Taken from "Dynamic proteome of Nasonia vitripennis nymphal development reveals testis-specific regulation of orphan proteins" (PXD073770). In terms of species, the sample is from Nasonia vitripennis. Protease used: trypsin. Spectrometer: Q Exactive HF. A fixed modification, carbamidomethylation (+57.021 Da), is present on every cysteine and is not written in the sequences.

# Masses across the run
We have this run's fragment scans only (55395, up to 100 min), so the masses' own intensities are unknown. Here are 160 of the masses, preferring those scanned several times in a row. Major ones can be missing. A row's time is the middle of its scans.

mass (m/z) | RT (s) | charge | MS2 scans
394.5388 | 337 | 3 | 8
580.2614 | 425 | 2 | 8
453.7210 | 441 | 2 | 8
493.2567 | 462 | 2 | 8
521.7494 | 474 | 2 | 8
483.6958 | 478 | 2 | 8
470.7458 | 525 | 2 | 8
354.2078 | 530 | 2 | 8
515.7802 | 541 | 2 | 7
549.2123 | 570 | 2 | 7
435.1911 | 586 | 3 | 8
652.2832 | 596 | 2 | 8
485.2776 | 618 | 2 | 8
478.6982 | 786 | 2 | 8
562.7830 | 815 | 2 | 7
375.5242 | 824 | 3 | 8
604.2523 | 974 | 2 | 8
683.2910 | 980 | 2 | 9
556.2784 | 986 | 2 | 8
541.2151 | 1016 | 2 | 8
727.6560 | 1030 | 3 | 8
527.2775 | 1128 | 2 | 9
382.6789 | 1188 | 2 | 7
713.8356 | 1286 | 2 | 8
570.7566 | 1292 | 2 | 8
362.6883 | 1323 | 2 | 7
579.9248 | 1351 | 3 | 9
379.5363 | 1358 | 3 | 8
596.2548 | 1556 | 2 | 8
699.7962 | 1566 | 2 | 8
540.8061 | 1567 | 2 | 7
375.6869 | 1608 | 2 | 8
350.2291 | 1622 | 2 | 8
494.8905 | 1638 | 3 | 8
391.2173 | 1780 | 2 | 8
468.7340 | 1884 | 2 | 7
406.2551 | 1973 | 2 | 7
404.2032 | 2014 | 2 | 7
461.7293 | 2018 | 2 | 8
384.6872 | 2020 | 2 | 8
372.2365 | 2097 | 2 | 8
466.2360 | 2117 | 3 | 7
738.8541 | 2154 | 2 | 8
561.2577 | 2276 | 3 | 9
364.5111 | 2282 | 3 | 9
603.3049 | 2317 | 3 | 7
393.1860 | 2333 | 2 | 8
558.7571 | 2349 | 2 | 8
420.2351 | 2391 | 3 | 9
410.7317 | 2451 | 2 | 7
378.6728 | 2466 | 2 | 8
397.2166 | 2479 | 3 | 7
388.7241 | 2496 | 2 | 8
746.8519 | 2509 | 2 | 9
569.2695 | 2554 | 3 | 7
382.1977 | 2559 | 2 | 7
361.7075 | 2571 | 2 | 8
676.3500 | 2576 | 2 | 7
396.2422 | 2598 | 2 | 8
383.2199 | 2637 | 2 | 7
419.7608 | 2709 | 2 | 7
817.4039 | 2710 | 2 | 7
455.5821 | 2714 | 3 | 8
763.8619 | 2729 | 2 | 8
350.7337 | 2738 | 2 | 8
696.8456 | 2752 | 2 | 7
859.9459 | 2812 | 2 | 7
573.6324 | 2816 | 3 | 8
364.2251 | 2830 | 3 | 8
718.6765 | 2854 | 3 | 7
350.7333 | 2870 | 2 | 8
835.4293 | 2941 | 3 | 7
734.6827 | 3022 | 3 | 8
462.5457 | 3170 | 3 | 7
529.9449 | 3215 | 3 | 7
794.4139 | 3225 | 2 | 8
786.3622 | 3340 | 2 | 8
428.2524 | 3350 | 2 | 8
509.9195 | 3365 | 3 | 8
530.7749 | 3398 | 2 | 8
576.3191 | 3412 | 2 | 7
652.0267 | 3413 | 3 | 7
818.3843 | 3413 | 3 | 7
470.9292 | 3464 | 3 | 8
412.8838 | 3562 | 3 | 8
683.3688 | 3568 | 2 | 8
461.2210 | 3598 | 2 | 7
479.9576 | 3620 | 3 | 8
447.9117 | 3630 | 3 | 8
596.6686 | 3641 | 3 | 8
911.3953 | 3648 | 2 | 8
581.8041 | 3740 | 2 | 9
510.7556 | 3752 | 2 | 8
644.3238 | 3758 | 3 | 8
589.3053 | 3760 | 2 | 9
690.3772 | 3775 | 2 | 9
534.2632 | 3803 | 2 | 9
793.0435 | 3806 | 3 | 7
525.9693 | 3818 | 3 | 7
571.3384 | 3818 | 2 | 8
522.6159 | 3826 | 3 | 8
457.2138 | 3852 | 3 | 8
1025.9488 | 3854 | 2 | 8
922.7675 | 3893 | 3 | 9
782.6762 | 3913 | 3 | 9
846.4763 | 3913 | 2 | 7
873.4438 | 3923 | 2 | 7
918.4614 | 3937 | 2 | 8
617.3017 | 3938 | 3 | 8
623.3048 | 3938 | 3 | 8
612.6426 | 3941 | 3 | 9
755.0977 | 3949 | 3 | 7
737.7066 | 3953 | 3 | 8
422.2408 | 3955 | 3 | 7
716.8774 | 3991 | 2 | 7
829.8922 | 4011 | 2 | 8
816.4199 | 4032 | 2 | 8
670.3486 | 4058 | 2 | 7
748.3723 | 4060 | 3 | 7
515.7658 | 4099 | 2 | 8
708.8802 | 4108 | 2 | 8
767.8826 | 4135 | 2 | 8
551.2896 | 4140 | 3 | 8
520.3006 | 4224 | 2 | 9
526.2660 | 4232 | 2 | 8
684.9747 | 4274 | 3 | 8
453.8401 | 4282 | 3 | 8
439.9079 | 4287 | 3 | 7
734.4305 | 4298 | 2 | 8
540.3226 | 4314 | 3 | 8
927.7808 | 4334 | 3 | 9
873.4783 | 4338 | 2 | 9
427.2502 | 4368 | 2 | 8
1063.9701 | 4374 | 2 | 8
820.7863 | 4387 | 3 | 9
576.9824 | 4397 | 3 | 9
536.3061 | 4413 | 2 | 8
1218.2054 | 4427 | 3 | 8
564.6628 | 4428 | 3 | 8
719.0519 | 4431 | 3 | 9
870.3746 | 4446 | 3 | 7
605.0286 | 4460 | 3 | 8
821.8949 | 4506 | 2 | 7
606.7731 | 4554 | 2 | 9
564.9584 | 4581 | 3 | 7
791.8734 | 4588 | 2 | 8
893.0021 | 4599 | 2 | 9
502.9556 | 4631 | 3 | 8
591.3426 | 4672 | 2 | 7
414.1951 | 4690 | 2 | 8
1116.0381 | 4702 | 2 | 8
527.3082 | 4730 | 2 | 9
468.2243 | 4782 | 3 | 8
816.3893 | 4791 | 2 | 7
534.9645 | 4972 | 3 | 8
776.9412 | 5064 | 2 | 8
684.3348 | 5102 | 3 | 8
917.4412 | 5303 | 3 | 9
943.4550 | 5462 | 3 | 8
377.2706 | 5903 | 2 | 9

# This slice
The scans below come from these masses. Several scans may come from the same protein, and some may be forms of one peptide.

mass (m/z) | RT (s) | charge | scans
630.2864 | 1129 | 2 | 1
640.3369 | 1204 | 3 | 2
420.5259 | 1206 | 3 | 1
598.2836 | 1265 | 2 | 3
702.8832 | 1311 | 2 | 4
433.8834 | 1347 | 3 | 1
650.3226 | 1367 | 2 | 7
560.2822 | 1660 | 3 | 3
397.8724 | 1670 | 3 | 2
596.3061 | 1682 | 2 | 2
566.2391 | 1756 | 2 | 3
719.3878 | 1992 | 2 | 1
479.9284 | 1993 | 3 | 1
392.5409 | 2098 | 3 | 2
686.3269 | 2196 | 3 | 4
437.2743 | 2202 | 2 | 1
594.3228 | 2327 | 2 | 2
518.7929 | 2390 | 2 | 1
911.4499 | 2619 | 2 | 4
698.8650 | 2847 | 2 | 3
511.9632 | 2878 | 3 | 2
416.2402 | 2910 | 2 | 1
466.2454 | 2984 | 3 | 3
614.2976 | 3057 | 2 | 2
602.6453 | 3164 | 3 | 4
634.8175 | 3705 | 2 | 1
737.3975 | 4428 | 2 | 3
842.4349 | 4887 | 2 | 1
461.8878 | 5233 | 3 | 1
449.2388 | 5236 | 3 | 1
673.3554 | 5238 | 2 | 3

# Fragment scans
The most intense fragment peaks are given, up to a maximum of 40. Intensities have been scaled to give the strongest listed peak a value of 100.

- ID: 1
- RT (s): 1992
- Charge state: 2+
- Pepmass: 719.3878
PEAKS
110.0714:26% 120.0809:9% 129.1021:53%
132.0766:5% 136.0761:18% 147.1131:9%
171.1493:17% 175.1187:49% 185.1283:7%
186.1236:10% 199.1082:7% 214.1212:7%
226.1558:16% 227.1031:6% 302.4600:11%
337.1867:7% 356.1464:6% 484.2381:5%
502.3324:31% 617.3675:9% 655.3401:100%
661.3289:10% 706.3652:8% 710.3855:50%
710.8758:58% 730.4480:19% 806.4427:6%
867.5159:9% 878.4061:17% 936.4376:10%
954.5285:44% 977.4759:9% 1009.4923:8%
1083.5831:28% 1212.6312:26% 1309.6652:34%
Assigned peaks:
175.1187  y1
502.3324  y4
617.3675  y5
730.4480  y6
867.5159  y7
954.5285  y8
1083.5831  y9
1212.6312  y10
1309.6652  y11
655.3401  y11(2+)
226.1558  b2
484.2381  b4
936.4376  b8
337.1867  b3-H2O
710.3855  precursor-H2O(2+)
710.8758  precursor-NH3(2+)
199.1082  int. PE-CO
227.1031  int. PE
356.1464  int. PEE
110.0714  immonium H
Top candidate: KPEESHLDTLLR
Confidence in the match: 99%
Protein: Aminopeptidase (A0A7M7H8G4)

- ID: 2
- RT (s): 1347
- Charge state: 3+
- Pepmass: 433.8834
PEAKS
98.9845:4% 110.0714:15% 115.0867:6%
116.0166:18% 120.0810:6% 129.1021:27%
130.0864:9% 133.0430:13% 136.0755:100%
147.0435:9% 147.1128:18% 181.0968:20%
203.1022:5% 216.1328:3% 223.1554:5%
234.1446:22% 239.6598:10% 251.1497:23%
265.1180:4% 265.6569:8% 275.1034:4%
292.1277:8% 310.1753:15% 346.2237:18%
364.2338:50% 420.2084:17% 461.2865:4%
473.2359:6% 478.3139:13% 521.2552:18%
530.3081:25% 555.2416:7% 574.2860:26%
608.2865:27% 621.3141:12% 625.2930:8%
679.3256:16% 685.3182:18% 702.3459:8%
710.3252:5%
Assigned peaks:
147.1128  y1
234.1446  y2
420.2084  y4
521.2552  y5
608.2865  y6
679.3256  y7
251.1497  b2
364.2338  b3
461.2865  b4
621.3141  b5
129.1021  y1-H2O
130.0864  y1-NH3
216.1328  y2-H2O
346.2237  b3-H2O
223.1554  a2
110.0714  immonium H
133.0430  immonium C(cam)
Top candidate: HLIPCASTGESK
Confidence in the match: 99%
Protein: 14-3-3 protein epsilon (100114066, A0A7M7H8P9)

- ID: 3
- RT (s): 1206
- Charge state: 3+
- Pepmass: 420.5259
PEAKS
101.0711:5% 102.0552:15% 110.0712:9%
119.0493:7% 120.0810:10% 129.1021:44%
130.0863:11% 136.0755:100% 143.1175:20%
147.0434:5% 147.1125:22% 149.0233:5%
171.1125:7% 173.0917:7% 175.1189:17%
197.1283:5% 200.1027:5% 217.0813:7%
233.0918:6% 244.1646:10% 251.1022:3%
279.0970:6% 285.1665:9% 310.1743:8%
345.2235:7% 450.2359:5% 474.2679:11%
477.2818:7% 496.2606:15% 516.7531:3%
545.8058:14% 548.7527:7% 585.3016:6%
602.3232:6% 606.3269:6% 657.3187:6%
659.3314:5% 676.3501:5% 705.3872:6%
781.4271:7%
Assigned peaks:
147.1125  y1
477.2818  y4
606.3269  y5
548.7527  y9(2+)
279.0970  b2
129.1021  y1-H2O
130.0863  y1-NH3
516.7531  y9-CH4SO(2+)
251.1022  a2
102.0552  immonium E
136.0755  immonium Y
Top candidate: YDEM(ox)VEAMKK
Confidence in the match: 99%
Protein: 14-3-3 protein epsilon (100114066, A0A7M7H8P9)
Another precursor seems to contribute: RAGPNYQEGLR, 3+, precursor 420.89. Ions: y1 175.1189, b3 285.1665, y3 345.2235, y4 474.2679, b5 496.2606, y5 602.3232

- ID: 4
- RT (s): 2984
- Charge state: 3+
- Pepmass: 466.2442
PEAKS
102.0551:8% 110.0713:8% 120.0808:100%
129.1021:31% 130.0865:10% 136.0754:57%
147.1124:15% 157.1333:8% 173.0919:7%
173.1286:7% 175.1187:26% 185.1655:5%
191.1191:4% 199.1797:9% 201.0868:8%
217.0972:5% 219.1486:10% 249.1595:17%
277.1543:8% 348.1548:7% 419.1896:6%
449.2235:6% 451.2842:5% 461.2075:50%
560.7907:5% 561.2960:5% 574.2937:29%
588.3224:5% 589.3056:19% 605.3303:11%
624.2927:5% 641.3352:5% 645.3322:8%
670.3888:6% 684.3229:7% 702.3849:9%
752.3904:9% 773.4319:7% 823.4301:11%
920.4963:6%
Assigned peaks:
147.1124  y1
589.3056  y5
702.3849  y6
773.4319  y7
920.4963  y8
560.7907  y10(2+)
277.1543  b2
129.1021  y1-H2O
130.0865  y1-NH3
249.1595  a2
173.0919  int. AE-CO
201.0868  int. AE
348.1548  int. AEF
419.1896  int. AEFA
102.0551  immonium E
120.0808  immonium F
136.0754  immonium Y
561.2960  y10(2+) iso1
Top candidate: YLAEFAIGNDRK
Confidence in the match: 99%
Protein: 14-3-3 protein epsilon (100114066, A0A7M7H8P9)

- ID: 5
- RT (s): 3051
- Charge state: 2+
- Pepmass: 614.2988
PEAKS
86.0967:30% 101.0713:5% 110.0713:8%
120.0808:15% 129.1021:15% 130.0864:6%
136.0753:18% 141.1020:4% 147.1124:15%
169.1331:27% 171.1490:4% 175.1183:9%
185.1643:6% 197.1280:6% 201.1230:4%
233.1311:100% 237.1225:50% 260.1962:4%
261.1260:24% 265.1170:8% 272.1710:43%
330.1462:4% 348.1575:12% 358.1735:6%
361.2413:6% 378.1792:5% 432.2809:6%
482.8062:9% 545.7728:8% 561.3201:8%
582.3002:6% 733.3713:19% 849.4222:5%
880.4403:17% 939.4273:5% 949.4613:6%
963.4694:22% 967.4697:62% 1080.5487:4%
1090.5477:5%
Assigned peaks:
147.1124  y1
260.1962  y2
361.2413  y3
432.2809  y4
561.3201  y5
733.3713  y7
880.4403  y8
967.4697  y9
1080.5487  y10
261.1260  b2
348.1575  b3
129.1021  y1-H2O
130.0864  y1-NH3
949.4613  y9-H2O
197.1280  b2-CH4SO
330.1462  b3-H2O
233.1311  a2
582.3002  precursor-CH4SO(2+)
201.1230  int. IS
86.0967  immonium L/I
120.0808  immonium F
Top candidate: M(ox)ISFGDEATIK
Confidence in the match: 99%
Protein: Aminopeptidase (A0A7M7H8G4)

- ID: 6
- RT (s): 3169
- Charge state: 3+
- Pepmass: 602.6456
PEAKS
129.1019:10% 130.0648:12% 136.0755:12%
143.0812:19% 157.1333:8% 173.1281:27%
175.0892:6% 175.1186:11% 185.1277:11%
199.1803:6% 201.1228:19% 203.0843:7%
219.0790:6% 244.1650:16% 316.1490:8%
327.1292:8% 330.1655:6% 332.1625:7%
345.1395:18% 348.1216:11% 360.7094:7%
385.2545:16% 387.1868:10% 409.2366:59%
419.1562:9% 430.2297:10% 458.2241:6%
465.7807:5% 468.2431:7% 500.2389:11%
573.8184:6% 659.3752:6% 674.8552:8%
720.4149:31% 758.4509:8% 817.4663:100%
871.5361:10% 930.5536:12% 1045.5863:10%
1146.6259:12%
Assigned peaks:
175.1186  y1
385.2545  y3
720.4149  y6
360.7094  y6(2+)
817.4663  y7
409.2366  y7(2+)
930.5536  y8
465.7807  y8(2+)
1045.5863  y9
1146.6259  y10
573.8184  y10(2+)
674.8552  y12(2+)
143.0812  b2
345.1395  b4
458.2241  b5
327.1292  b4-H2O
430.2297  a5
157.1333  int. IA-CO
175.0892  int. AM-CO
185.1277  int. IA
203.0843  int. AM
316.1490  int. SDI
330.1655  int. TDL
348.1216  int. MTD
387.1868  int. ASDI
419.1562  int. AMTD
Top candidate: AASDIAMTDLPPTHPIR
Confidence in the match: 99%
Protein: 14-3-3 protein epsilon (100114066, A0A7M7H8P9)

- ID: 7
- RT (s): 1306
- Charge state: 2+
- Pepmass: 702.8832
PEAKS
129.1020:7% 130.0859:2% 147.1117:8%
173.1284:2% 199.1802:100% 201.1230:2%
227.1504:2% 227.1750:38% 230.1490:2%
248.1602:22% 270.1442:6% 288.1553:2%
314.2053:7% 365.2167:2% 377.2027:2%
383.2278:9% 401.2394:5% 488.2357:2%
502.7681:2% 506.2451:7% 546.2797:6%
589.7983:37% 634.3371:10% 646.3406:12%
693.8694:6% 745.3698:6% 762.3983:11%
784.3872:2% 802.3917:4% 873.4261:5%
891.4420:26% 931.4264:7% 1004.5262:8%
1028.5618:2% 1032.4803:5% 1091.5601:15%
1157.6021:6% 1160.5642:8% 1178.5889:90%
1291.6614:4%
Assigned peaks:
147.1117  y1
248.1602  y2
377.2027  y3
506.2451  y4
634.3371  y5
762.3983  y6
891.4420  y7
1004.5262  y8
502.7681  y8(2+)
1091.5601  y9
546.2797  y9(2+)
1178.5889  y10
589.7983  y10(2+)
1291.6614  y11
646.3406  y11(2+)
227.1750  b2
314.2053  b3
401.2394  b4
1028.5618  b9
1157.6021  b10
129.1020  y1-H2O
130.0859  y1-NH3
230.1490  y2-H2O
488.2357  y4-H2O
745.3698  y6-NH3
873.4261  y7-H2O
383.2278  b4-H2O
199.1802  a2
173.1284  int. IS-CO
201.1230  int. IS
270.1442  int. ISS-H2O
288.1553  int. ISS
Top candidate: IISSIEQKEETK
Confidence in the match: 99%
Protein: 14-3-3 protein epsilon (100114066, A0A7M7H8P9)

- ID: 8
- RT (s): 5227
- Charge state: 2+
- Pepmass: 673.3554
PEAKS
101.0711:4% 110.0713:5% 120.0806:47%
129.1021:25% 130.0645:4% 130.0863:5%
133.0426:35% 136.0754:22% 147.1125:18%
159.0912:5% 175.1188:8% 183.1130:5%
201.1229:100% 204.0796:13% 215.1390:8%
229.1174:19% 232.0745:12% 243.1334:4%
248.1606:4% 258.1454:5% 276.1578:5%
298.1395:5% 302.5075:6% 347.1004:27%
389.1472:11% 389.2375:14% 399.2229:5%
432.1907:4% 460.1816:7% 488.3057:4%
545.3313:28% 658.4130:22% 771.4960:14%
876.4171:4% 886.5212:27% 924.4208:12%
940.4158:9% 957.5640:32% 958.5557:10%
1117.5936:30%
Assigned peaks:
147.1125  y1
276.1578  y2
389.2375  y3
488.3057  y4
545.3313  y5
658.4130  y6
771.4960  y7
886.5212  y8
957.5640  y9
1117.5936  y10
229.1174  b2
389.1472  b3
460.1816  b4
129.1021  y1-H2O
130.0863  y1-NH3
258.1454  y2-H2O
201.1229  a2
432.1907  a4
204.0796  int. CA-CO
215.1390  int. LE-CO
232.0745  int. CA
243.1334  int. LE
347.1004  int. CAD
399.2229  int. DILG
133.0426  immonium C(cam)
Top candidate: DICADILGVLEK
Confidence in the match: 99%
Protein: 14-3-3 protein epsilon (100114066, A0A7M7H8P9)

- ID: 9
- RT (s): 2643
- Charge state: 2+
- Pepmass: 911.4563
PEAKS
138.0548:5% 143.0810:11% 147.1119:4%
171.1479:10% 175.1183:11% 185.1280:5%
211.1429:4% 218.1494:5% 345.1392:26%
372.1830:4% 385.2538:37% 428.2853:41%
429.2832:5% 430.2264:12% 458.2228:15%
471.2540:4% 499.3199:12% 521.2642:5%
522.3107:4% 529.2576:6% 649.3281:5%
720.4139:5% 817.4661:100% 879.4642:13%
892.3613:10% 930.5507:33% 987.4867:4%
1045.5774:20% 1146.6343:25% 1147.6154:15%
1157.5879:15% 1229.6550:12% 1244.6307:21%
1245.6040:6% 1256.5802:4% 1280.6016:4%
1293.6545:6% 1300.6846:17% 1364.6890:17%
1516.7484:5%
Compared with scan 6, the neutral mass is about 15.98 Da heavier. The peaks in common include scan 6's b5, y1, y3, y6, y7, y8, y9 and y10.
Assigned peaks:
175.1183  y1
385.2538  y3
522.3107  y4
720.4139  y6
817.4661  y7
930.5507  y8
1045.5774  y9
1146.6343  y10
1293.6545  y11
1364.6890  y12
143.0810  b2
345.1392  b4
458.2228  b5
529.2576  b6
892.3613  b9
1229.6550  y11-CH4SO
430.2264  a5
879.4642  precursor-CH4SO(2+)
185.1280  int. IA
211.1429  int. LP
Top candidate: AASDIAM(ox)TDLPPTHPIR
Confidence in the match: 90%
Protein: 14-3-3 protein epsilon (100114066, A0A7M7H8P9)

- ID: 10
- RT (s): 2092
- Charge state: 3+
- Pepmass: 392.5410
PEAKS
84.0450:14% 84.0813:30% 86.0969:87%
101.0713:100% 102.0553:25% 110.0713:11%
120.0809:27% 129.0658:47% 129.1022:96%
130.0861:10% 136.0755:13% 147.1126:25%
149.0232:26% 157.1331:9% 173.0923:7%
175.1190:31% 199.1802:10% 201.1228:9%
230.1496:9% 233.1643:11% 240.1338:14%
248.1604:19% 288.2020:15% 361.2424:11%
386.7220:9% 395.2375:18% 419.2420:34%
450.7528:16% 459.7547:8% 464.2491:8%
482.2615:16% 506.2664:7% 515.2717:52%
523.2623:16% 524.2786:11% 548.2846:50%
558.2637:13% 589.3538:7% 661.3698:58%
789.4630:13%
Assigned peaks:
175.1190  y1
288.2020  y2
419.2420  y3
548.2846  y4
661.3698  y5
789.4630  y6
395.2375  y6(2+)
459.7547  y7(2+)
524.2786  y8(2+)
129.0658  b2
386.7220  y6-NH3(2+)
450.7528  y7-H2O(2+)
515.2717  y8-H2O(2+)
101.0713  a2
84.0450  immonium E-H2O
84.0813  immonium K-NH3
86.0969  immonium L/I
102.0553  immonium E
Top candidate: GAEEKLEMIR
Confidence in the match: 99%
Protein: 14-3-3 protein epsilon (100114066, A0A7M7H8P9)

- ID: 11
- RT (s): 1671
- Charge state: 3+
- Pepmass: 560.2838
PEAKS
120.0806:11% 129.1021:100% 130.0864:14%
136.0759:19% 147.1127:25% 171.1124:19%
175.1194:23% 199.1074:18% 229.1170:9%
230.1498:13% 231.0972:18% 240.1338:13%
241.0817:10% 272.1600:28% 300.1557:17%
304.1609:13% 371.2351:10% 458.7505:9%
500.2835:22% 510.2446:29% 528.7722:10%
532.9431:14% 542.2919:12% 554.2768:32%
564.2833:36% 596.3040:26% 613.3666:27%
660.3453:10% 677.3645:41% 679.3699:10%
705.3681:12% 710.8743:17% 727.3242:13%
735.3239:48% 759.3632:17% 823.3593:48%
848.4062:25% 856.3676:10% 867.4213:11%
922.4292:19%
Assigned peaks:
175.1194  y1
564.2833  y4
677.3645  y5
596.3040  y10(2+)
660.3453  y11(2+)
710.8743  y12(2+)
500.2835  y4-CH4SO
613.3666  y5-CH4SO
458.7505  y7-H2O(2+)
241.0817  b2-H2O
727.3242  b7-H2O
856.3676  b8-H2O
231.0972  a2
554.2768  precursor-H2O(3+)
Top candidate: EETKGAEEKLEM(ox)IR
Confidence in the match: 90%
Protein: 14-3-3 protein epsilon (100114066, A0A7M7H8P9)

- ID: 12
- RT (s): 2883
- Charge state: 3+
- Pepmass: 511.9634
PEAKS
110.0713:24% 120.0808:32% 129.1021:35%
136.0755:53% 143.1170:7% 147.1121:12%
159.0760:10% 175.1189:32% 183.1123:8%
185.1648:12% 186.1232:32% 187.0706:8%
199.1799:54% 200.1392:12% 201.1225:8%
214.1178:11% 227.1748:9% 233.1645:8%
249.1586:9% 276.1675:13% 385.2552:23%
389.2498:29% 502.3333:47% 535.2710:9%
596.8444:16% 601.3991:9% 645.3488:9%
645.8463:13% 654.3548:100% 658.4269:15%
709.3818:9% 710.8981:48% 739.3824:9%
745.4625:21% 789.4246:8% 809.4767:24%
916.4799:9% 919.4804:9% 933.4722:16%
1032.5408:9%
Assigned peaks:
175.1189  y1
276.1675  y2
389.2498  y3
502.3333  y4
601.3991  y5
658.4269  y6
745.4625  y7
596.8444  y10(2+)
654.3548  y11(2+)
710.8981  y12(2+)
227.1748  b2
789.4246  b6
933.4722  b8
1032.5408  b9
186.1232  y3-H2O(2+)
645.3488  y11-H2O(2+)
645.8463  y11-NH3(2+)
199.1799  a2
136.0755  immonium Y
Top candidate: LIDRYQSGVLLTR
Confidence in the match: 99%
Protein: Aminopeptidase (A0A7M7H8G4)

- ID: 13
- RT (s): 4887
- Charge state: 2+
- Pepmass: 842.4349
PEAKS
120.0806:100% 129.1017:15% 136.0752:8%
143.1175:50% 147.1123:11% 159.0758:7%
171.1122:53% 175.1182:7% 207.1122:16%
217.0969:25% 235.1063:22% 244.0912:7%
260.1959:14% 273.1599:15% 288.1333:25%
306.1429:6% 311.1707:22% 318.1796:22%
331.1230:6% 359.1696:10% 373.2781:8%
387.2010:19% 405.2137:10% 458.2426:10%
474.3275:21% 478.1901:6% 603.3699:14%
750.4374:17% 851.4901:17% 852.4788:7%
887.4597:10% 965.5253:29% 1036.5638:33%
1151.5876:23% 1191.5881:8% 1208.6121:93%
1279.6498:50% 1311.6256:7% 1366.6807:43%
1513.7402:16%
Assigned peaks:
147.1123  y1
260.1959  y2
373.2781  y3
474.3275  y4
603.3699  y5
750.4374  y6
851.4901  y7
965.5253  y8
1036.5638  y9
1151.5876  y10
1208.6121  y11
1279.6498  y12
1366.6807  y13
1513.7402  y14
171.1122  b2
318.1796  b3
405.2137  b4
129.1017  y1-H2O
1191.5881  y11-NH3
387.2010  b4-H2O
458.2426  b5-H2O
143.1175  a2
159.0758  int. SA
207.1122  int. FS-CO
217.0969  int. FS-H2O
235.1063  int. FS
244.0912  int. AGD
288.1333  int. FSA-H2O
306.1429  int. FSA
331.1230  int. SAGD
120.0806  immonium F
Top candidate: AVFSAGDANTFETLLK
Confidence in the match: 99%
Protein: Aminopeptidase (A0A7M7H8G4)

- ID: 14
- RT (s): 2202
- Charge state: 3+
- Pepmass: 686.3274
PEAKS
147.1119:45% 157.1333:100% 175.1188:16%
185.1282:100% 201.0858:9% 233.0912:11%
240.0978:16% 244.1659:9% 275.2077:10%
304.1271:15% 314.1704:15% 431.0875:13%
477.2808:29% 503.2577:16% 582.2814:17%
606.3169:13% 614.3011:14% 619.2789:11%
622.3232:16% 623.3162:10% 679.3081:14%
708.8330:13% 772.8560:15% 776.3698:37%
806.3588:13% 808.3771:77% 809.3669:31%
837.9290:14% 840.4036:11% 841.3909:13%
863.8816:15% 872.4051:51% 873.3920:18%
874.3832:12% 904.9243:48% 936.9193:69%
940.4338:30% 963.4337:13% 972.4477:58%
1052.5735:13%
Relative to scan 3, this peptide measures about 797.40 Da heavier. The peaks in common include scan 3's y1, y4 and y5.
Assigned peaks:
147.1119  y1
275.2077  y2
477.2808  y4
606.3169  y5
772.8560  y12(2+)
808.3771  y13(2+)
872.4051  y14(2+)
936.9193  y15(2+)
972.4477  y16(2+)
185.1282  b2
314.1704  b3
840.4036  y14-CH4SO(2+)
863.8816  y14-NH3(2+)
904.9243  y15-CH4SO(2+)
963.4337  y16-H2O(2+)
157.1333  a2
201.0858  int. AE
Top candidate: LAEQAERYDEM(ox)VEAMKK
Confidence in the match: 85%
Alternative assignments: LAEQAERYDEMVEAM(ox)KK, 15%
Protein: 14-3-3 protein epsilon (100114066, A0A7M7H8P9)

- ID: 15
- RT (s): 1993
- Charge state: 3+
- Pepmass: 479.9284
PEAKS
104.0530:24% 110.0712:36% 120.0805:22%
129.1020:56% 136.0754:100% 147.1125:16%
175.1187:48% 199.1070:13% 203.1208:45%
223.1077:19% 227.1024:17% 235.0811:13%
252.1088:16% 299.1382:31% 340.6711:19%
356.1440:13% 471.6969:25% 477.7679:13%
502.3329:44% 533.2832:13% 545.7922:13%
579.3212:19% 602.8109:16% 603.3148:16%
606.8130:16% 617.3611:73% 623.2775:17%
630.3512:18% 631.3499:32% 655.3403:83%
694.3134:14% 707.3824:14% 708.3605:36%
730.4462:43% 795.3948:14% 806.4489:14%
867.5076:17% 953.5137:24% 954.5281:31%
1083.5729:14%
Same neutral mass as scan 1, in a different charge state and at about the same time. The peaks in common include scan 1's y1, y4, y5, y6, y7, y8, y9 and y11(2+).
Assigned peaks:
175.1187  y1
502.3329  y4
617.3611  y5
730.4462  y6
867.5076  y7
954.5281  y8
477.7679  y8(2+)
1083.5729  y9
606.8130  y10(2+)
655.3403  y11(2+)
533.2832  y9-H2O(2+)
356.1440  int. PEE
110.0712  immonium H
Top candidate: KPEESHLDTLLR
Confidence in the match: 99%
Protein: Aminopeptidase (A0A7M7H8G4)

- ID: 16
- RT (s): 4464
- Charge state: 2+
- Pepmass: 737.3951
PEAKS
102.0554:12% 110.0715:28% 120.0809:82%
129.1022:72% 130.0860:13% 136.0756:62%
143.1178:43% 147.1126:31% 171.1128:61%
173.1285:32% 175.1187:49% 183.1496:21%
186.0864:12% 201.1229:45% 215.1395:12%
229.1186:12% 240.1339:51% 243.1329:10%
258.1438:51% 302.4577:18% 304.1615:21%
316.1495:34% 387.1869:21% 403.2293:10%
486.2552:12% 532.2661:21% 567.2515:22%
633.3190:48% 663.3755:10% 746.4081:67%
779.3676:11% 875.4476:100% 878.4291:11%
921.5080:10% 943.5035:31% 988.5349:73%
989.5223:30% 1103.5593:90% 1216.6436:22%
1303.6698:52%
Assigned peaks:
175.1187  y1
304.1615  y2
532.2661  y4
633.3190  y5
746.4081  y6
875.4476  y7
988.5349  y8
1103.5593  y9
1216.6436  y10
1303.6698  y11
171.1128  b2
258.1438  b3
486.2552  b5
240.1339  b3-H2O
143.1178  a2
173.1285  int. SL-CO
201.1229  int. SL
215.1395  int. LT
229.1186  int. LD
243.1329  int. IE
316.1495  int. SLD
387.1869  int. ASLD
102.0554  immonium E
Top candidate: VASLDIELTVEER
Confidence in the match: 99%
Protein: 14-3-3 protein epsilon (100114066, A0A7M7H8P9)

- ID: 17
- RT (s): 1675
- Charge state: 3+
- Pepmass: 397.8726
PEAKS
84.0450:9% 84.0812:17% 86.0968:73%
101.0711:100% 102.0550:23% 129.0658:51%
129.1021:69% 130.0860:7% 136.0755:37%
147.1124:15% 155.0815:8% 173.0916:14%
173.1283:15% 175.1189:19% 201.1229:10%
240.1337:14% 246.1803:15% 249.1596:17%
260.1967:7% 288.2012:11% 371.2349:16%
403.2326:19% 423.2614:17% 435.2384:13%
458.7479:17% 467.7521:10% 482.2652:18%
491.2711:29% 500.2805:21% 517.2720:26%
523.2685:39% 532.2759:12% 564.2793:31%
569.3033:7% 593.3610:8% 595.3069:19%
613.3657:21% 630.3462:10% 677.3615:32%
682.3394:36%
Against scan 10, this peptide measures about 15.99 Da heavier. Shared peaks include scan 10's b2, y1 and y2. Shifted by that mass, divided by the ion's charge: that scan's y3 to 435.2384, y4 to 564.2793, y5 to 677.3615, y6(2+) to 403.2326, y7(2+) to 467.7521.
Assigned peaks:
175.1189  y1
288.2012  y2
435.2384  y3
564.2793  y4
677.3615  y5
403.2326  y6(2+)
467.7521  y7(2+)
532.2759  y8(2+)
129.0658  b2
500.2805  y4-CH4SO
613.3657  y5-CH4SO
371.2349  y6-CH4SO(2+)
458.7479  y7-H2O(2+)
523.2685  y8-H2O(2+)
101.0711  a2
84.0450  immonium E-H2O
84.0812  immonium K-NH3
86.0968  immonium L/I
102.0550  immonium E
Top candidate: GAEEKLEM(ox)IR
Confidence in the match: 99%
Protein: 14-3-3 protein epsilon (100114066, A0A7M7H8P9)

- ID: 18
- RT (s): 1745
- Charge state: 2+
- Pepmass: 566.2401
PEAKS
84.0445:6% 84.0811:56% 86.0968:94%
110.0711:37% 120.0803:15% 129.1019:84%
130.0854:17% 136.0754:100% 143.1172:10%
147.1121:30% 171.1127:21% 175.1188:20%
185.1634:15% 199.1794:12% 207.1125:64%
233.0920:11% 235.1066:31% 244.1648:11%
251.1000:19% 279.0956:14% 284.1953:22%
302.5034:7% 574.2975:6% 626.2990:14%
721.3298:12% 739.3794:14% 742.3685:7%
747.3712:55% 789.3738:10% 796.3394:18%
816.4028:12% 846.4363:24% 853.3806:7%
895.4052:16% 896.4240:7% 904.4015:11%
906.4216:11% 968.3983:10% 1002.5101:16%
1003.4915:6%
Assigned peaks:
147.1121  y1
853.3806  y7
968.3983  y8
279.0956  b2
129.1019  y1-H2O
130.0854  y1-NH3
251.1000  a2
84.0445  immonium E-H2O
84.0811  immonium K-NH3
136.0754  immonium Y
Top candidate: YDEM(ox)VEAMK
Confidence in the match: 60%
Alternative assignments: YDEMVEAM(ox)K, 30%
Protein: 14-3-3 protein epsilon (100114066, A0A7M7H8P9)

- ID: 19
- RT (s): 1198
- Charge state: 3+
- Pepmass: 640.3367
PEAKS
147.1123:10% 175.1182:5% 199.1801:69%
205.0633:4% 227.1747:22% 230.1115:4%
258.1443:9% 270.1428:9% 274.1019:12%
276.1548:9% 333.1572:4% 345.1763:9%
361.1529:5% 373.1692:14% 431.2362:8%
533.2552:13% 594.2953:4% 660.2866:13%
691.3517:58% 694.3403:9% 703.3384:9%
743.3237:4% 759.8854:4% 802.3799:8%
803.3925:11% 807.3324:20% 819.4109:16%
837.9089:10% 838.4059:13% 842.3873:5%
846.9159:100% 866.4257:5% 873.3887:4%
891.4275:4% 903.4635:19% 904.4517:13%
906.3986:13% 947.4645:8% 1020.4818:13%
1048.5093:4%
Compared with scan 7, the neutral mass is about 514.24 Da heavier. The peaks in common include that scan's b2 and y1. Shifted by that mass, divided by the ion's charge: scan 7's y4 to 1020.4818 (y9 here), y8(2+) to 759.8854 (y13(2+) here), y9(2+) to 803.3925 (y14(2+) here), y10(2+) to 846.9159 (y15(2+) here), y11(2+) to 903.4635 (y16(2+) here).
Assigned peaks:
147.1123  y1
276.1548  y2
533.2552  y5
1020.4818  y9
703.3384  y12(2+)
759.8854  y13(2+)
803.3925  y14(2+)
846.9159  y15(2+)
903.4635  y16(2+)
227.1747  b2
258.1443  y2-H2O
694.3403  y12-H2O(2+)
837.9089  y15-H2O(2+)
838.4059  y15-NH3(2+)
199.1801  a2
Top candidate: IISSIEQKEETKGAEEK
Confidence in the match: 99%
Protein: 14-3-3 protein epsilon (100114066, A0A7M7H8P9)
Another precursor seems to contribute: M(ox)GGVQQQQTQQPYQQR, 3+, precursor 640.97. Ions: y1 175.1182, b2 205.0633, b4 361.1529, y3 431.2362, y4 594.2953, y5 691.3517, y6 819.4109, b8 873.3887, y7 947.4645, y8 1048.5093

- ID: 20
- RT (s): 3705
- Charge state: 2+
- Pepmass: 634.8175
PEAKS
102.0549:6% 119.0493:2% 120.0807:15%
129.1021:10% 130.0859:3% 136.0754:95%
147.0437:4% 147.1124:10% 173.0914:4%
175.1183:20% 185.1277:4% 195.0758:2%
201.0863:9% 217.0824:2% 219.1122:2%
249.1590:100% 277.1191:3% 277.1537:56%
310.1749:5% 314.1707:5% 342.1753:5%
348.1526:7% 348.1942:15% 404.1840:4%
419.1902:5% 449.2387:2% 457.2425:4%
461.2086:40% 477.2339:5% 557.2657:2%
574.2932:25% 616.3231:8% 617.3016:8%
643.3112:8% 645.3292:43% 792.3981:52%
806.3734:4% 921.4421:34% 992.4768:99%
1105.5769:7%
Against scan 4, the neutral mass is about 128.09 Da lighter. The peaks in common include scan 4's b2. Shifted by that mass: scan 4's y5 to 461.2086 (y4 here), y6 to 574.2932 (y5 here), y7 to 645.3292 (y6 here), y8 to 792.3981 (y7 here).
Assigned peaks:
175.1183  y1
404.1840  y3
461.2086  y4
574.2932  y5
645.3292  y6
792.3981  y7
921.4421  y8
992.4768  y9
277.1537  b2
348.1942  b3
477.2339  b4
557.2657  y5-NH3
249.1590  a2
449.2387  a4
173.0914  int. AE-CO
185.1277  int. LA
201.0863  int. AE
219.1122  int. FA
277.1191  int. EF
314.1707  int. LAE
348.1526  int. AEF
419.1902  int. AEFA
102.0549  immonium E
120.0807  immonium F
136.0754  immonium Y
Top candidate: YLAEFAIGNDR
Confidence in the match: 99%
Protein: 14-3-3 protein epsilon (100114066, A0A7M7H8P9)

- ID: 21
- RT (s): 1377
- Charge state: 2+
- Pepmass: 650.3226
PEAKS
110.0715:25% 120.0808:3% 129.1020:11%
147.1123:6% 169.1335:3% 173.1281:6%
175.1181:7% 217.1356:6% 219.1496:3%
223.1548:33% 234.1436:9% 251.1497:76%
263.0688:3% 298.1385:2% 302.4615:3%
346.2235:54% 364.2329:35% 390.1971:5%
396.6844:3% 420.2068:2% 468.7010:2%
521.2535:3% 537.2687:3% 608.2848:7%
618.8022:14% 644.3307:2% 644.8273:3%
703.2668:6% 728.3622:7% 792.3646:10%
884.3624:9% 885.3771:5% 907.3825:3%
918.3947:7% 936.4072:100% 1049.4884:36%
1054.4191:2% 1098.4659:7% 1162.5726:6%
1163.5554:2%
Same neutral mass as scan 2, in a different charge state. Shared peaks include that scan's b2, b3, y1, y2, y4, y5 and y6.
Assigned peaks:
147.1123  y1
234.1436  y2
420.2068  y4
521.2535  y5
608.2848  y6
936.4072  y9
468.7010  y9(2+)
1049.4884  y10
1162.5726  y11
251.1497  b2
364.2329  b3
390.1971  b7(2+)
129.1020  y1-H2O
918.3947  y9-H2O
346.2235  b3-H2O
223.1548  a2
110.0715  immonium H
Top candidate: HLIPCASTGESK
Confidence in the match: 99%
Protein: 14-3-3 protein epsilon (100114066, A0A7M7H8P9)

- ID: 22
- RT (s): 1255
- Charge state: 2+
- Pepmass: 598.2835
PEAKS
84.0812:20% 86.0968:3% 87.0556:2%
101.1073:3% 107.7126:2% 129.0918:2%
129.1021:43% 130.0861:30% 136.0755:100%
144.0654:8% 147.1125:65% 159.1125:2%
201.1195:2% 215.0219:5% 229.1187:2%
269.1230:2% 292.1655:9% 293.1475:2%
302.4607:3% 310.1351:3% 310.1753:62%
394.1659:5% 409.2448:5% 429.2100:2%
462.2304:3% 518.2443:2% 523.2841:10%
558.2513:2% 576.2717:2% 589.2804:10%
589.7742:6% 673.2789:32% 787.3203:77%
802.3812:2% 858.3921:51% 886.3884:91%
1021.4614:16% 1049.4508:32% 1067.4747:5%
Assigned peaks:
147.1125  y1
310.1753  y2
409.2448  y3
523.2841  y4
462.2304  y7(2+)
144.0654  b1
429.2100  b3
558.2513  b4
673.2789  b5
787.3203  b6
394.1659  b6(2+)
886.3884  b7
1049.4508  b8
129.1021  y1-H2O
130.0861  y1-NH3
292.1655  y2-H2O
293.1475  y2-NH3
518.2443  y8-NH3(2+)
858.3921  a7
1021.4614  a8
589.2804  precursor-H2O(2+)
589.7742  precursor-NH3(2+)
84.0812  immonium K-NH3
87.0556  immonium N
101.1073  immonium K
136.0755  immonium Y
Top candidate: (ac)-TEREDNVYK
Confidence in the match: 99%
Protein: 14-3-3 protein epsilon (100114066, A0A7M7H8P9)

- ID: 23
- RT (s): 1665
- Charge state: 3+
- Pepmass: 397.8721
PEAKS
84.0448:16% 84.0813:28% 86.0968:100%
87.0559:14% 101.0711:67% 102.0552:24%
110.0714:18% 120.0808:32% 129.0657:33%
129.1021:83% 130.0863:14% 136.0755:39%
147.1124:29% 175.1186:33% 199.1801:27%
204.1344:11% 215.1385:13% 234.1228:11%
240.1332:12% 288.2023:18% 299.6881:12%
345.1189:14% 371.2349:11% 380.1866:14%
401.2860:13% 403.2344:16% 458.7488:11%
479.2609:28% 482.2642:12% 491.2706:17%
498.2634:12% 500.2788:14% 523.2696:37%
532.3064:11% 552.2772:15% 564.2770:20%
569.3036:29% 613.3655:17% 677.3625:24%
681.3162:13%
Same precursor as scan 17 and at about the same time. Recurring here: scan 17's b2, y1, y2, y4, y5 and y6(2+).
Assigned peaks:
175.1186  y1
288.2023  y2
564.2770  y4
677.3625  y5
403.2344  y6(2+)
129.0657  b2
500.2788  y4-CH4SO
613.3655  y5-CH4SO
371.2349  y6-CH4SO(2+)
458.7488  y7-H2O(2+)
523.2696  y8-H2O(2+)
101.0711  a2
84.0448  immonium E-H2O
84.0813  immonium K-NH3
86.0968  immonium L/I
102.0552  immonium E
Top candidate: GAEEKLEM(ox)IR
Confidence in the match: 99%
Protein: 14-3-3 protein epsilon (100114066, A0A7M7H8P9)

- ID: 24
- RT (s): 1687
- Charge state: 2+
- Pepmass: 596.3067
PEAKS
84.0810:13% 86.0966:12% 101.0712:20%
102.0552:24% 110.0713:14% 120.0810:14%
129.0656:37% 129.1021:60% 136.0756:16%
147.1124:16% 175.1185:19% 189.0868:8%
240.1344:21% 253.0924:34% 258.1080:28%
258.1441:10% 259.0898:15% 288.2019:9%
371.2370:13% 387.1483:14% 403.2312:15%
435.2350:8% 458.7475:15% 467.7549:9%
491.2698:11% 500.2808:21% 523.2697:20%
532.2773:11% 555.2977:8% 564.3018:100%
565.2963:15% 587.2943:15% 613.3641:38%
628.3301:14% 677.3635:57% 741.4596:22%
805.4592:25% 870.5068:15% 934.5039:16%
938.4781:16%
The same neutral mass as scan 17, at another charge and at about the same time. Recurring here: that scan's b2, y1, y2, y3, y5, y6(2+), y7(2+) and y8(2+).
Assigned peaks:
175.1185  y1
288.2019  y2
435.2350  y3
677.3635  y5
805.4592  y6
403.2312  y6(2+)
934.5039  y7
467.7549  y7(2+)
532.2773  y8(2+)
129.0656  b2
258.1080  b3
387.1483  b4
628.3301  b6
371.2370  y3-CH4SO
500.2808  y4-CH4SO
613.3641  y5-CH4SO
741.4596  y6-CH4SO
870.5068  y7-CH4SO
458.7475  y7-H2O(2+)
523.2697  y8-H2O(2+)
101.0712  a2
564.3018  precursor-CH4SO(2+)
587.2943  precursor-H2O(2+)
240.1344  int. EK-H2O
258.1441  int. EK
259.0898  int. EE
84.0810  immonium K-NH3
86.0966  immonium L/I
102.0552  immonium E
Top candidate: GAEEKLEM(ox)IR
Confidence in the match: 99%
Protein: 14-3-3 protein epsilon (100114066, A0A7M7H8P9)

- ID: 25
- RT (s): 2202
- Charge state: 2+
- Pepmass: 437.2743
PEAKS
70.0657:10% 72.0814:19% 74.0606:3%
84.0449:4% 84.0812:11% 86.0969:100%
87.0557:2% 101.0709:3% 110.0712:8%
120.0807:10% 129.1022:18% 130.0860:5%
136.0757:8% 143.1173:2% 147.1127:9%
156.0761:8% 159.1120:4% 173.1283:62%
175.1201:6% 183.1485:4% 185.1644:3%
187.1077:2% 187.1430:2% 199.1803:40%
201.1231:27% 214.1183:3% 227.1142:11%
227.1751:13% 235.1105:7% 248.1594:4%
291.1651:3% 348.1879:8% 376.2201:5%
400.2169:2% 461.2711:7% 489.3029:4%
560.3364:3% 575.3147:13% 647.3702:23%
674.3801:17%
Assigned peaks:
147.1127  y1
248.1594  y2
376.2201  y4
489.3029  y5
560.3364  y6
647.3702  y7
227.1751  b2
129.1022  y1-H2O
130.0860  y1-NH3
199.1803  a2
173.1283  int. LS-CO
201.1231  int. LS
74.0606  immonium T
84.0812  immonium K-NH3
86.0969  immonium L/I
Top candidate: ILSALGATK
Confidence in the match: 99%
Protein: Aminopeptidase (A0A7M7H8G4)

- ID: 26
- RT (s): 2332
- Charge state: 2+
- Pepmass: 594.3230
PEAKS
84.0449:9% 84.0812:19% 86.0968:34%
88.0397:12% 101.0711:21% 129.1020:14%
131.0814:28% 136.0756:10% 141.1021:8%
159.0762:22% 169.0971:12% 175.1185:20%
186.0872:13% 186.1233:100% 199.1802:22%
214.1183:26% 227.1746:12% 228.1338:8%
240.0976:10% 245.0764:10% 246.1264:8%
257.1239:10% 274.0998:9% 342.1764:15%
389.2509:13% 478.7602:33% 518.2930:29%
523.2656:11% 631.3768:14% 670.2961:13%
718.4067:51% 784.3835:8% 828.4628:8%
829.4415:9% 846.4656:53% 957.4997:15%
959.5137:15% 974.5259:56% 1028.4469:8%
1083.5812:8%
Assigned peaks:
175.1185  y1
389.2509  y3
518.2930  y4
631.3768  y5
718.4067  y6
846.4656  y7
974.5259  y8
214.1183  b2
342.1764  b3
828.4628  y7-H2O
829.4415  y7-NH3
957.4997  y8-NH3
478.7602  y8-H2O(2+)
186.1233  a2
228.1338  int. VQ
257.1239  int. QQ
84.0449  immonium E-H2O
86.0968  immonium L/I
101.0711  immonium Q
Top candidate: NVQQSIETIR
Confidence in the match: 99%
Protein: Aminopeptidase (A0A7M7H8G4)

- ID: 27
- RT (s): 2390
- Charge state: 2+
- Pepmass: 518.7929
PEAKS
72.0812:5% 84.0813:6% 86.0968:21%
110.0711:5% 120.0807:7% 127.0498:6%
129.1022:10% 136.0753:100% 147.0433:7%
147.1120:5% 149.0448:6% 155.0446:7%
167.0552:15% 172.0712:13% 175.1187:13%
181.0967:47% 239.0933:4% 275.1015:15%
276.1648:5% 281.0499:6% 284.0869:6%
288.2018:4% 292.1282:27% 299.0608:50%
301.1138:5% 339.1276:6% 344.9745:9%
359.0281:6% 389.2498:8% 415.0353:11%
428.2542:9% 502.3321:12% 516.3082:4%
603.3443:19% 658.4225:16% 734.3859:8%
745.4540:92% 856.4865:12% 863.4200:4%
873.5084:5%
Against scan 12, the neutral mass is about 497.30 Da lighter. The peaks in common include that scan's y1, y2, y3, y4, y6 and y7. Moved by the same mass: scan 12's b6 to 292.1282 (b2 here).
Assigned peaks:
175.1187  y1
276.1648  y2
389.2498  y3
502.3321  y4
658.4225  y6
745.4540  y7
873.5084  y8
292.1282  b2
856.4865  y8-NH3
428.2542  y8-H2O(2+)
275.1015  b2-NH3
72.0812  immonium V
86.0968  immonium L/I
136.0753  immonium Y
Top candidate: YQSGVLLTR
Confidence in the match: 99%
Protein: Aminopeptidase (A0A7M7H8G4)

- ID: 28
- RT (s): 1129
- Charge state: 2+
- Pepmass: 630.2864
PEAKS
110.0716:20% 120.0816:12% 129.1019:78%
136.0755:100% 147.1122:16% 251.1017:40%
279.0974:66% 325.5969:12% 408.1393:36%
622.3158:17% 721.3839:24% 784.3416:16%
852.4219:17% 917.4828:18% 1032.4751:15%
Assigned peaks:
147.1122  y1
622.3158  y5
721.3839  y6
852.4219  y7
279.0974  b2
408.1393  b3
129.1019  y1-H2O
251.1017  a2
136.0755  immonium Y
Top candidate: YDEMVEAM(ox)KK
Confidence in the match: 99%
Protein: 14-3-3 protein epsilon (100114066, A0A7M7H8P9)

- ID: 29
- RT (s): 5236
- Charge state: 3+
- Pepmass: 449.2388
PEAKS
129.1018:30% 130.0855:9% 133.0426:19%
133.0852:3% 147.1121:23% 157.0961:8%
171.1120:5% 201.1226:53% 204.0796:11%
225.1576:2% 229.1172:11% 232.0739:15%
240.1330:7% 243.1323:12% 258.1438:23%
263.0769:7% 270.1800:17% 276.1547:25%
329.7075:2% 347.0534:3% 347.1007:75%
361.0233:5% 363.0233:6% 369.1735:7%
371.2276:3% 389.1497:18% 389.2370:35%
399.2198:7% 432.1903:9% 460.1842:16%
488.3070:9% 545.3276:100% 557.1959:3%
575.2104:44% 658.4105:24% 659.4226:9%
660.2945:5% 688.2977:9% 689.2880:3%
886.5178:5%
Same neutral mass as scan 8, at another charge and at about the same time. Shared peaks include scan 8's b4, y1, y2, y3, y4, y5, y6 and y8.
Assigned peaks:
147.1121  y1
276.1547  y2
389.2370  y3
488.3070  y4
545.3276  y5
658.4105  y6
329.7075  y6(2+)
886.5178  y8
229.1172  b2
389.1497  b3
460.1842  b4
575.2104  b5
688.2977  b6
129.1018  y1-H2O
130.0855  y1-NH3
258.1438  y2-H2O
371.2276  y3-H2O
557.1959  b5-H2O
201.1226  a2
432.1903  a4
660.2945  a6
157.0961  int. GV
171.1120  int. LG
204.0796  int. CA-CO
232.0739  int. CA
243.1323  int. LE
270.1800  int. LGV
347.1007  int. CAD
399.2198  int. DILG
133.0426  immonium C(cam)
Top candidate: DICADILGVLEK
Confidence in the match: 99%
Protein: 14-3-3 protein epsilon (100114066, A0A7M7H8P9)

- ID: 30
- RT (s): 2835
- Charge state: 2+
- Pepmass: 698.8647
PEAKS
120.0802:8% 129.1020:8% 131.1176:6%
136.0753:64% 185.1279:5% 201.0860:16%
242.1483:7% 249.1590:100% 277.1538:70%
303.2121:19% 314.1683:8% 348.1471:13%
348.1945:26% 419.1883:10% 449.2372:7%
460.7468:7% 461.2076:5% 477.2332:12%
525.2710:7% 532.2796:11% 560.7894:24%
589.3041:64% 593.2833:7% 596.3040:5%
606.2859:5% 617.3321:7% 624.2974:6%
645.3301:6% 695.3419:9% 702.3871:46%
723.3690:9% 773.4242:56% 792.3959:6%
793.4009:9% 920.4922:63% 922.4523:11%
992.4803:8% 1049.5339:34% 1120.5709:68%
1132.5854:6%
Same neutral mass as scan 4, in a different charge state, but 2 min earlier. Recurring here: that scan's b2, y5, y6, y7, y8 and y10(2+).
Assigned peaks:
303.2121  y2
532.2796  y4
589.3041  y5
702.3871  y6
773.4242  y7
920.4922  y8
460.7468  y8(2+)
1049.5339  y9
525.2710  y9(2+)
1120.5709  y10
560.7894  y10(2+)
617.3321  y11(2+)
277.1538  b2
348.1945  b3
477.2332  b4
624.2974  b5
695.3419  b6
129.1020  y1-H2O
606.2859  b5-H2O
249.1590  a2
449.2372  a4
596.3040  a5
185.1279  int. LA
201.0860  int. AE
242.1483  int. AIG
314.1683  int. LAE
419.1883  int. AEFA
120.0802  immonium F
136.0753  immonium Y
Top candidate: YLAEFAIGNDRK
Confidence in the match: 99%
Protein: 14-3-3 protein epsilon (100114066, A0A7M7H8P9)

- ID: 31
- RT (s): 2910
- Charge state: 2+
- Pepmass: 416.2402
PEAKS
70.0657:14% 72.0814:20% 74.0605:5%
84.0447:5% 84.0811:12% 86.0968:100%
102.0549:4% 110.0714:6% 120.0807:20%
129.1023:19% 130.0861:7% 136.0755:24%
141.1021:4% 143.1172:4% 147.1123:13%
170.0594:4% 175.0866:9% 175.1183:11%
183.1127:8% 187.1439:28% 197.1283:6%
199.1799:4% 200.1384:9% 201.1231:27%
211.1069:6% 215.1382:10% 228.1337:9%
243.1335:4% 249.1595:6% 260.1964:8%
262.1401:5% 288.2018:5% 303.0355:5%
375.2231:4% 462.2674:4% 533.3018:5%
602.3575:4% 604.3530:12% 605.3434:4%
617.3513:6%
Assigned peaks:
147.1123  y1
260.1964  y2
462.2674  y3
533.3018  y4
604.3530  y5
228.1337  b2
129.1023  y1-H2O
130.0861  y1-NH3
211.1069  b2-NH3
200.1384  a2
84.0811  immonium K-NH3
86.0968  immonium L/I
Top candidate: LNAAW(ox)LK
Confidence in the match: 90%
Protein: Aminopeptidase (A0A7M7H8G4)

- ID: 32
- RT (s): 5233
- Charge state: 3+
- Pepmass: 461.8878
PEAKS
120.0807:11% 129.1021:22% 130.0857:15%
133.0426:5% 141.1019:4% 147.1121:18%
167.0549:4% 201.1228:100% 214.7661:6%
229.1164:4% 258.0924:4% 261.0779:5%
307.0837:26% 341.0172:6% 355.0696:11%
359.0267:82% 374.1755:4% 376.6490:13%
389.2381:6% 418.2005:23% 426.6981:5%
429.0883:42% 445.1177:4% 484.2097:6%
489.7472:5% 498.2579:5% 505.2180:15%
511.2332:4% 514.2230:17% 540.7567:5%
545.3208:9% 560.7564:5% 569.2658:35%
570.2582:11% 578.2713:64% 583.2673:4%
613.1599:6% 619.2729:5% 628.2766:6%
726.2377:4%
Compared with scan 8, this peptide measures about 37.95 Da heavier. Recurring here: scan 8's b2, y1, y3 and y5.
Assigned peaks:
147.1121  y1
389.2381  y3
545.3208  y5
498.2579  y9(2+)
578.2713  y10(2+)
229.1164  b2
613.1599  b5
726.2377  b6
129.1021  y1-H2O
130.0857  y1-NH3
489.7472  y9-NH3(2+)
569.2658  y10-H2O(2+)
201.1228  a2
133.0426  immonium C(cam)
Top candidate: DICADILGVLEK + a calcium ion in place of two protons (+37.947 Da) (site open)
Confidence in the match: 90%
Protein: 14-3-3 protein epsilon (100114066, A0A7M7H8P9)

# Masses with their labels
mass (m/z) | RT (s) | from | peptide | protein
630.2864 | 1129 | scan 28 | YDEMVEAM(ox)KK | 14-3-3 protein epsilon (A0A7M7H8P9)
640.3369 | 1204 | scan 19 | IISSIEQKEETKGAEEK | 14-3-3 protein epsilon (A0A7M7H8P9)
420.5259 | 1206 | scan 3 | YDEM(ox)VEAMKK | 14-3-3 protein epsilon (A0A7M7H8P9)
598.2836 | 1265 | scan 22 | (ac)-TEREDNVYK | 14-3-3 protein epsilon (A0A7M7H8P9)
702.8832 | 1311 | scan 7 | IISSIEQKEETK | 14-3-3 protein epsilon (A0A7M7H8P9)
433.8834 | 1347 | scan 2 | HLIPCASTGESK | 14-3-3 protein epsilon (A0A7M7H8P9)
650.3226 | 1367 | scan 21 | HLIPCASTGESK | 14-3-3 protein epsilon (A0A7M7H8P9)
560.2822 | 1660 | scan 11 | EETKGAEEKLEM(ox)IR | 14-3-3 protein epsilon (A0A7M7H8P9)
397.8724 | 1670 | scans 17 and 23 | GAEEKLEM(ox)IR | 14-3-3 protein epsilon (A0A7M7H8P9)
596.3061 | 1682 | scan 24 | GAEEKLEM(ox)IR | 14-3-3 protein epsilon (A0A7M7H8P9)
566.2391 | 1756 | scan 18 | YDEM(ox)VEAMK (site uncertain) | 14-3-3 protein epsilon (A0A7M7H8P9)
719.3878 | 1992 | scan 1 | KPEESHLDTLLR | Aminopeptidase (A0A7M7H8G4)
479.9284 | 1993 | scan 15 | KPEESHLDTLLR | Aminopeptidase (A0A7M7H8G4)
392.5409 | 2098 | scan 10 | GAEEKLEMIR | 14-3-3 protein epsilon (A0A7M7H8P9)
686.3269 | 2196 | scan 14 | LAEQAERYDEM(ox)VEAMKK (site uncertain) | 14-3-3 protein epsilon (A0A7M7H8P9)
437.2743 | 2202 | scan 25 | ILSALGATK | Aminopeptidase (A0A7M7H8G4)
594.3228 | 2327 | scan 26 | NVQQSIETIR | Aminopeptidase (A0A7M7H8G4)
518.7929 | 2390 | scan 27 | YQSGVLLTR | Aminopeptidase (A0A7M7H8G4)
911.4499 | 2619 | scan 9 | AASDIAM(ox)TDLPPTHPIR | 14-3-3 protein epsilon (A0A7M7H8P9)
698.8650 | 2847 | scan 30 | YLAEFAIGNDRK | 14-3-3 protein epsilon (A0A7M7H8P9)
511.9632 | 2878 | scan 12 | LIDRYQSGVLLTR | Aminopeptidase (A0A7M7H8G4)
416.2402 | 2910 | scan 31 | LNAAW(ox)LK | Aminopeptidase (A0A7M7H8G4)
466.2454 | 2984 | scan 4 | YLAEFAIGNDRK | 14-3-3 protein epsilon (A0A7M7H8P9)
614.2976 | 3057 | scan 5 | M(ox)ISFGDEATIK | Aminopeptidase (A0A7M7H8G4)
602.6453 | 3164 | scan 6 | AASDIAMTDLPPTHPIR | 14-3-3 protein epsilon (A0A7M7H8P9)
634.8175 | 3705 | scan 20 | YLAEFAIGNDR | 14-3-3 protein epsilon (A0A7M7H8P9)
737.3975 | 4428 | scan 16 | VASLDIELTVEER | 14-3-3 protein epsilon (A0A7M7H8P9)
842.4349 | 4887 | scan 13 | AVFSAGDANTFETLLK | Aminopeptidase (A0A7M7H8G4)
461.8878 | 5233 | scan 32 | DICADILGVLEK with a calcium ion in place of two protons (+37.947 Da) (unlocalised) | 14-3-3 protein epsilon (A0A7M7H8P9)
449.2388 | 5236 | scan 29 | DICADILGVLEK | 14-3-3 protein epsilon (A0A7M7H8P9)
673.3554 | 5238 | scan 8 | DICADILGVLEK | 14-3-3 protein epsilon (A0A7M7H8P9)

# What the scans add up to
- Scans 1, 5, 12, 13, 15, 25, 26, 27 and 31: 8 peptides of Aminopeptidase (A0A7M7H8G4). These scans cover residues 772-783, 790-800, 827-842, 856-864, 914-926 and 959-975 of its 989 residues.
- Scans 2, 3, 4, 6, 7, 8, 9, 10, 11, 14, 16, 17, 18, 19, 20, 21, 22, 23, 24, 28, 29, 30 and 32: 14 peptides of 14-3-3 protein epsilon (100114066, A0A7M7H8P9). These scans cover residues 2-10, 13-42, 62-83, 95-118, 131-142 and 154-170 of its 261 residues.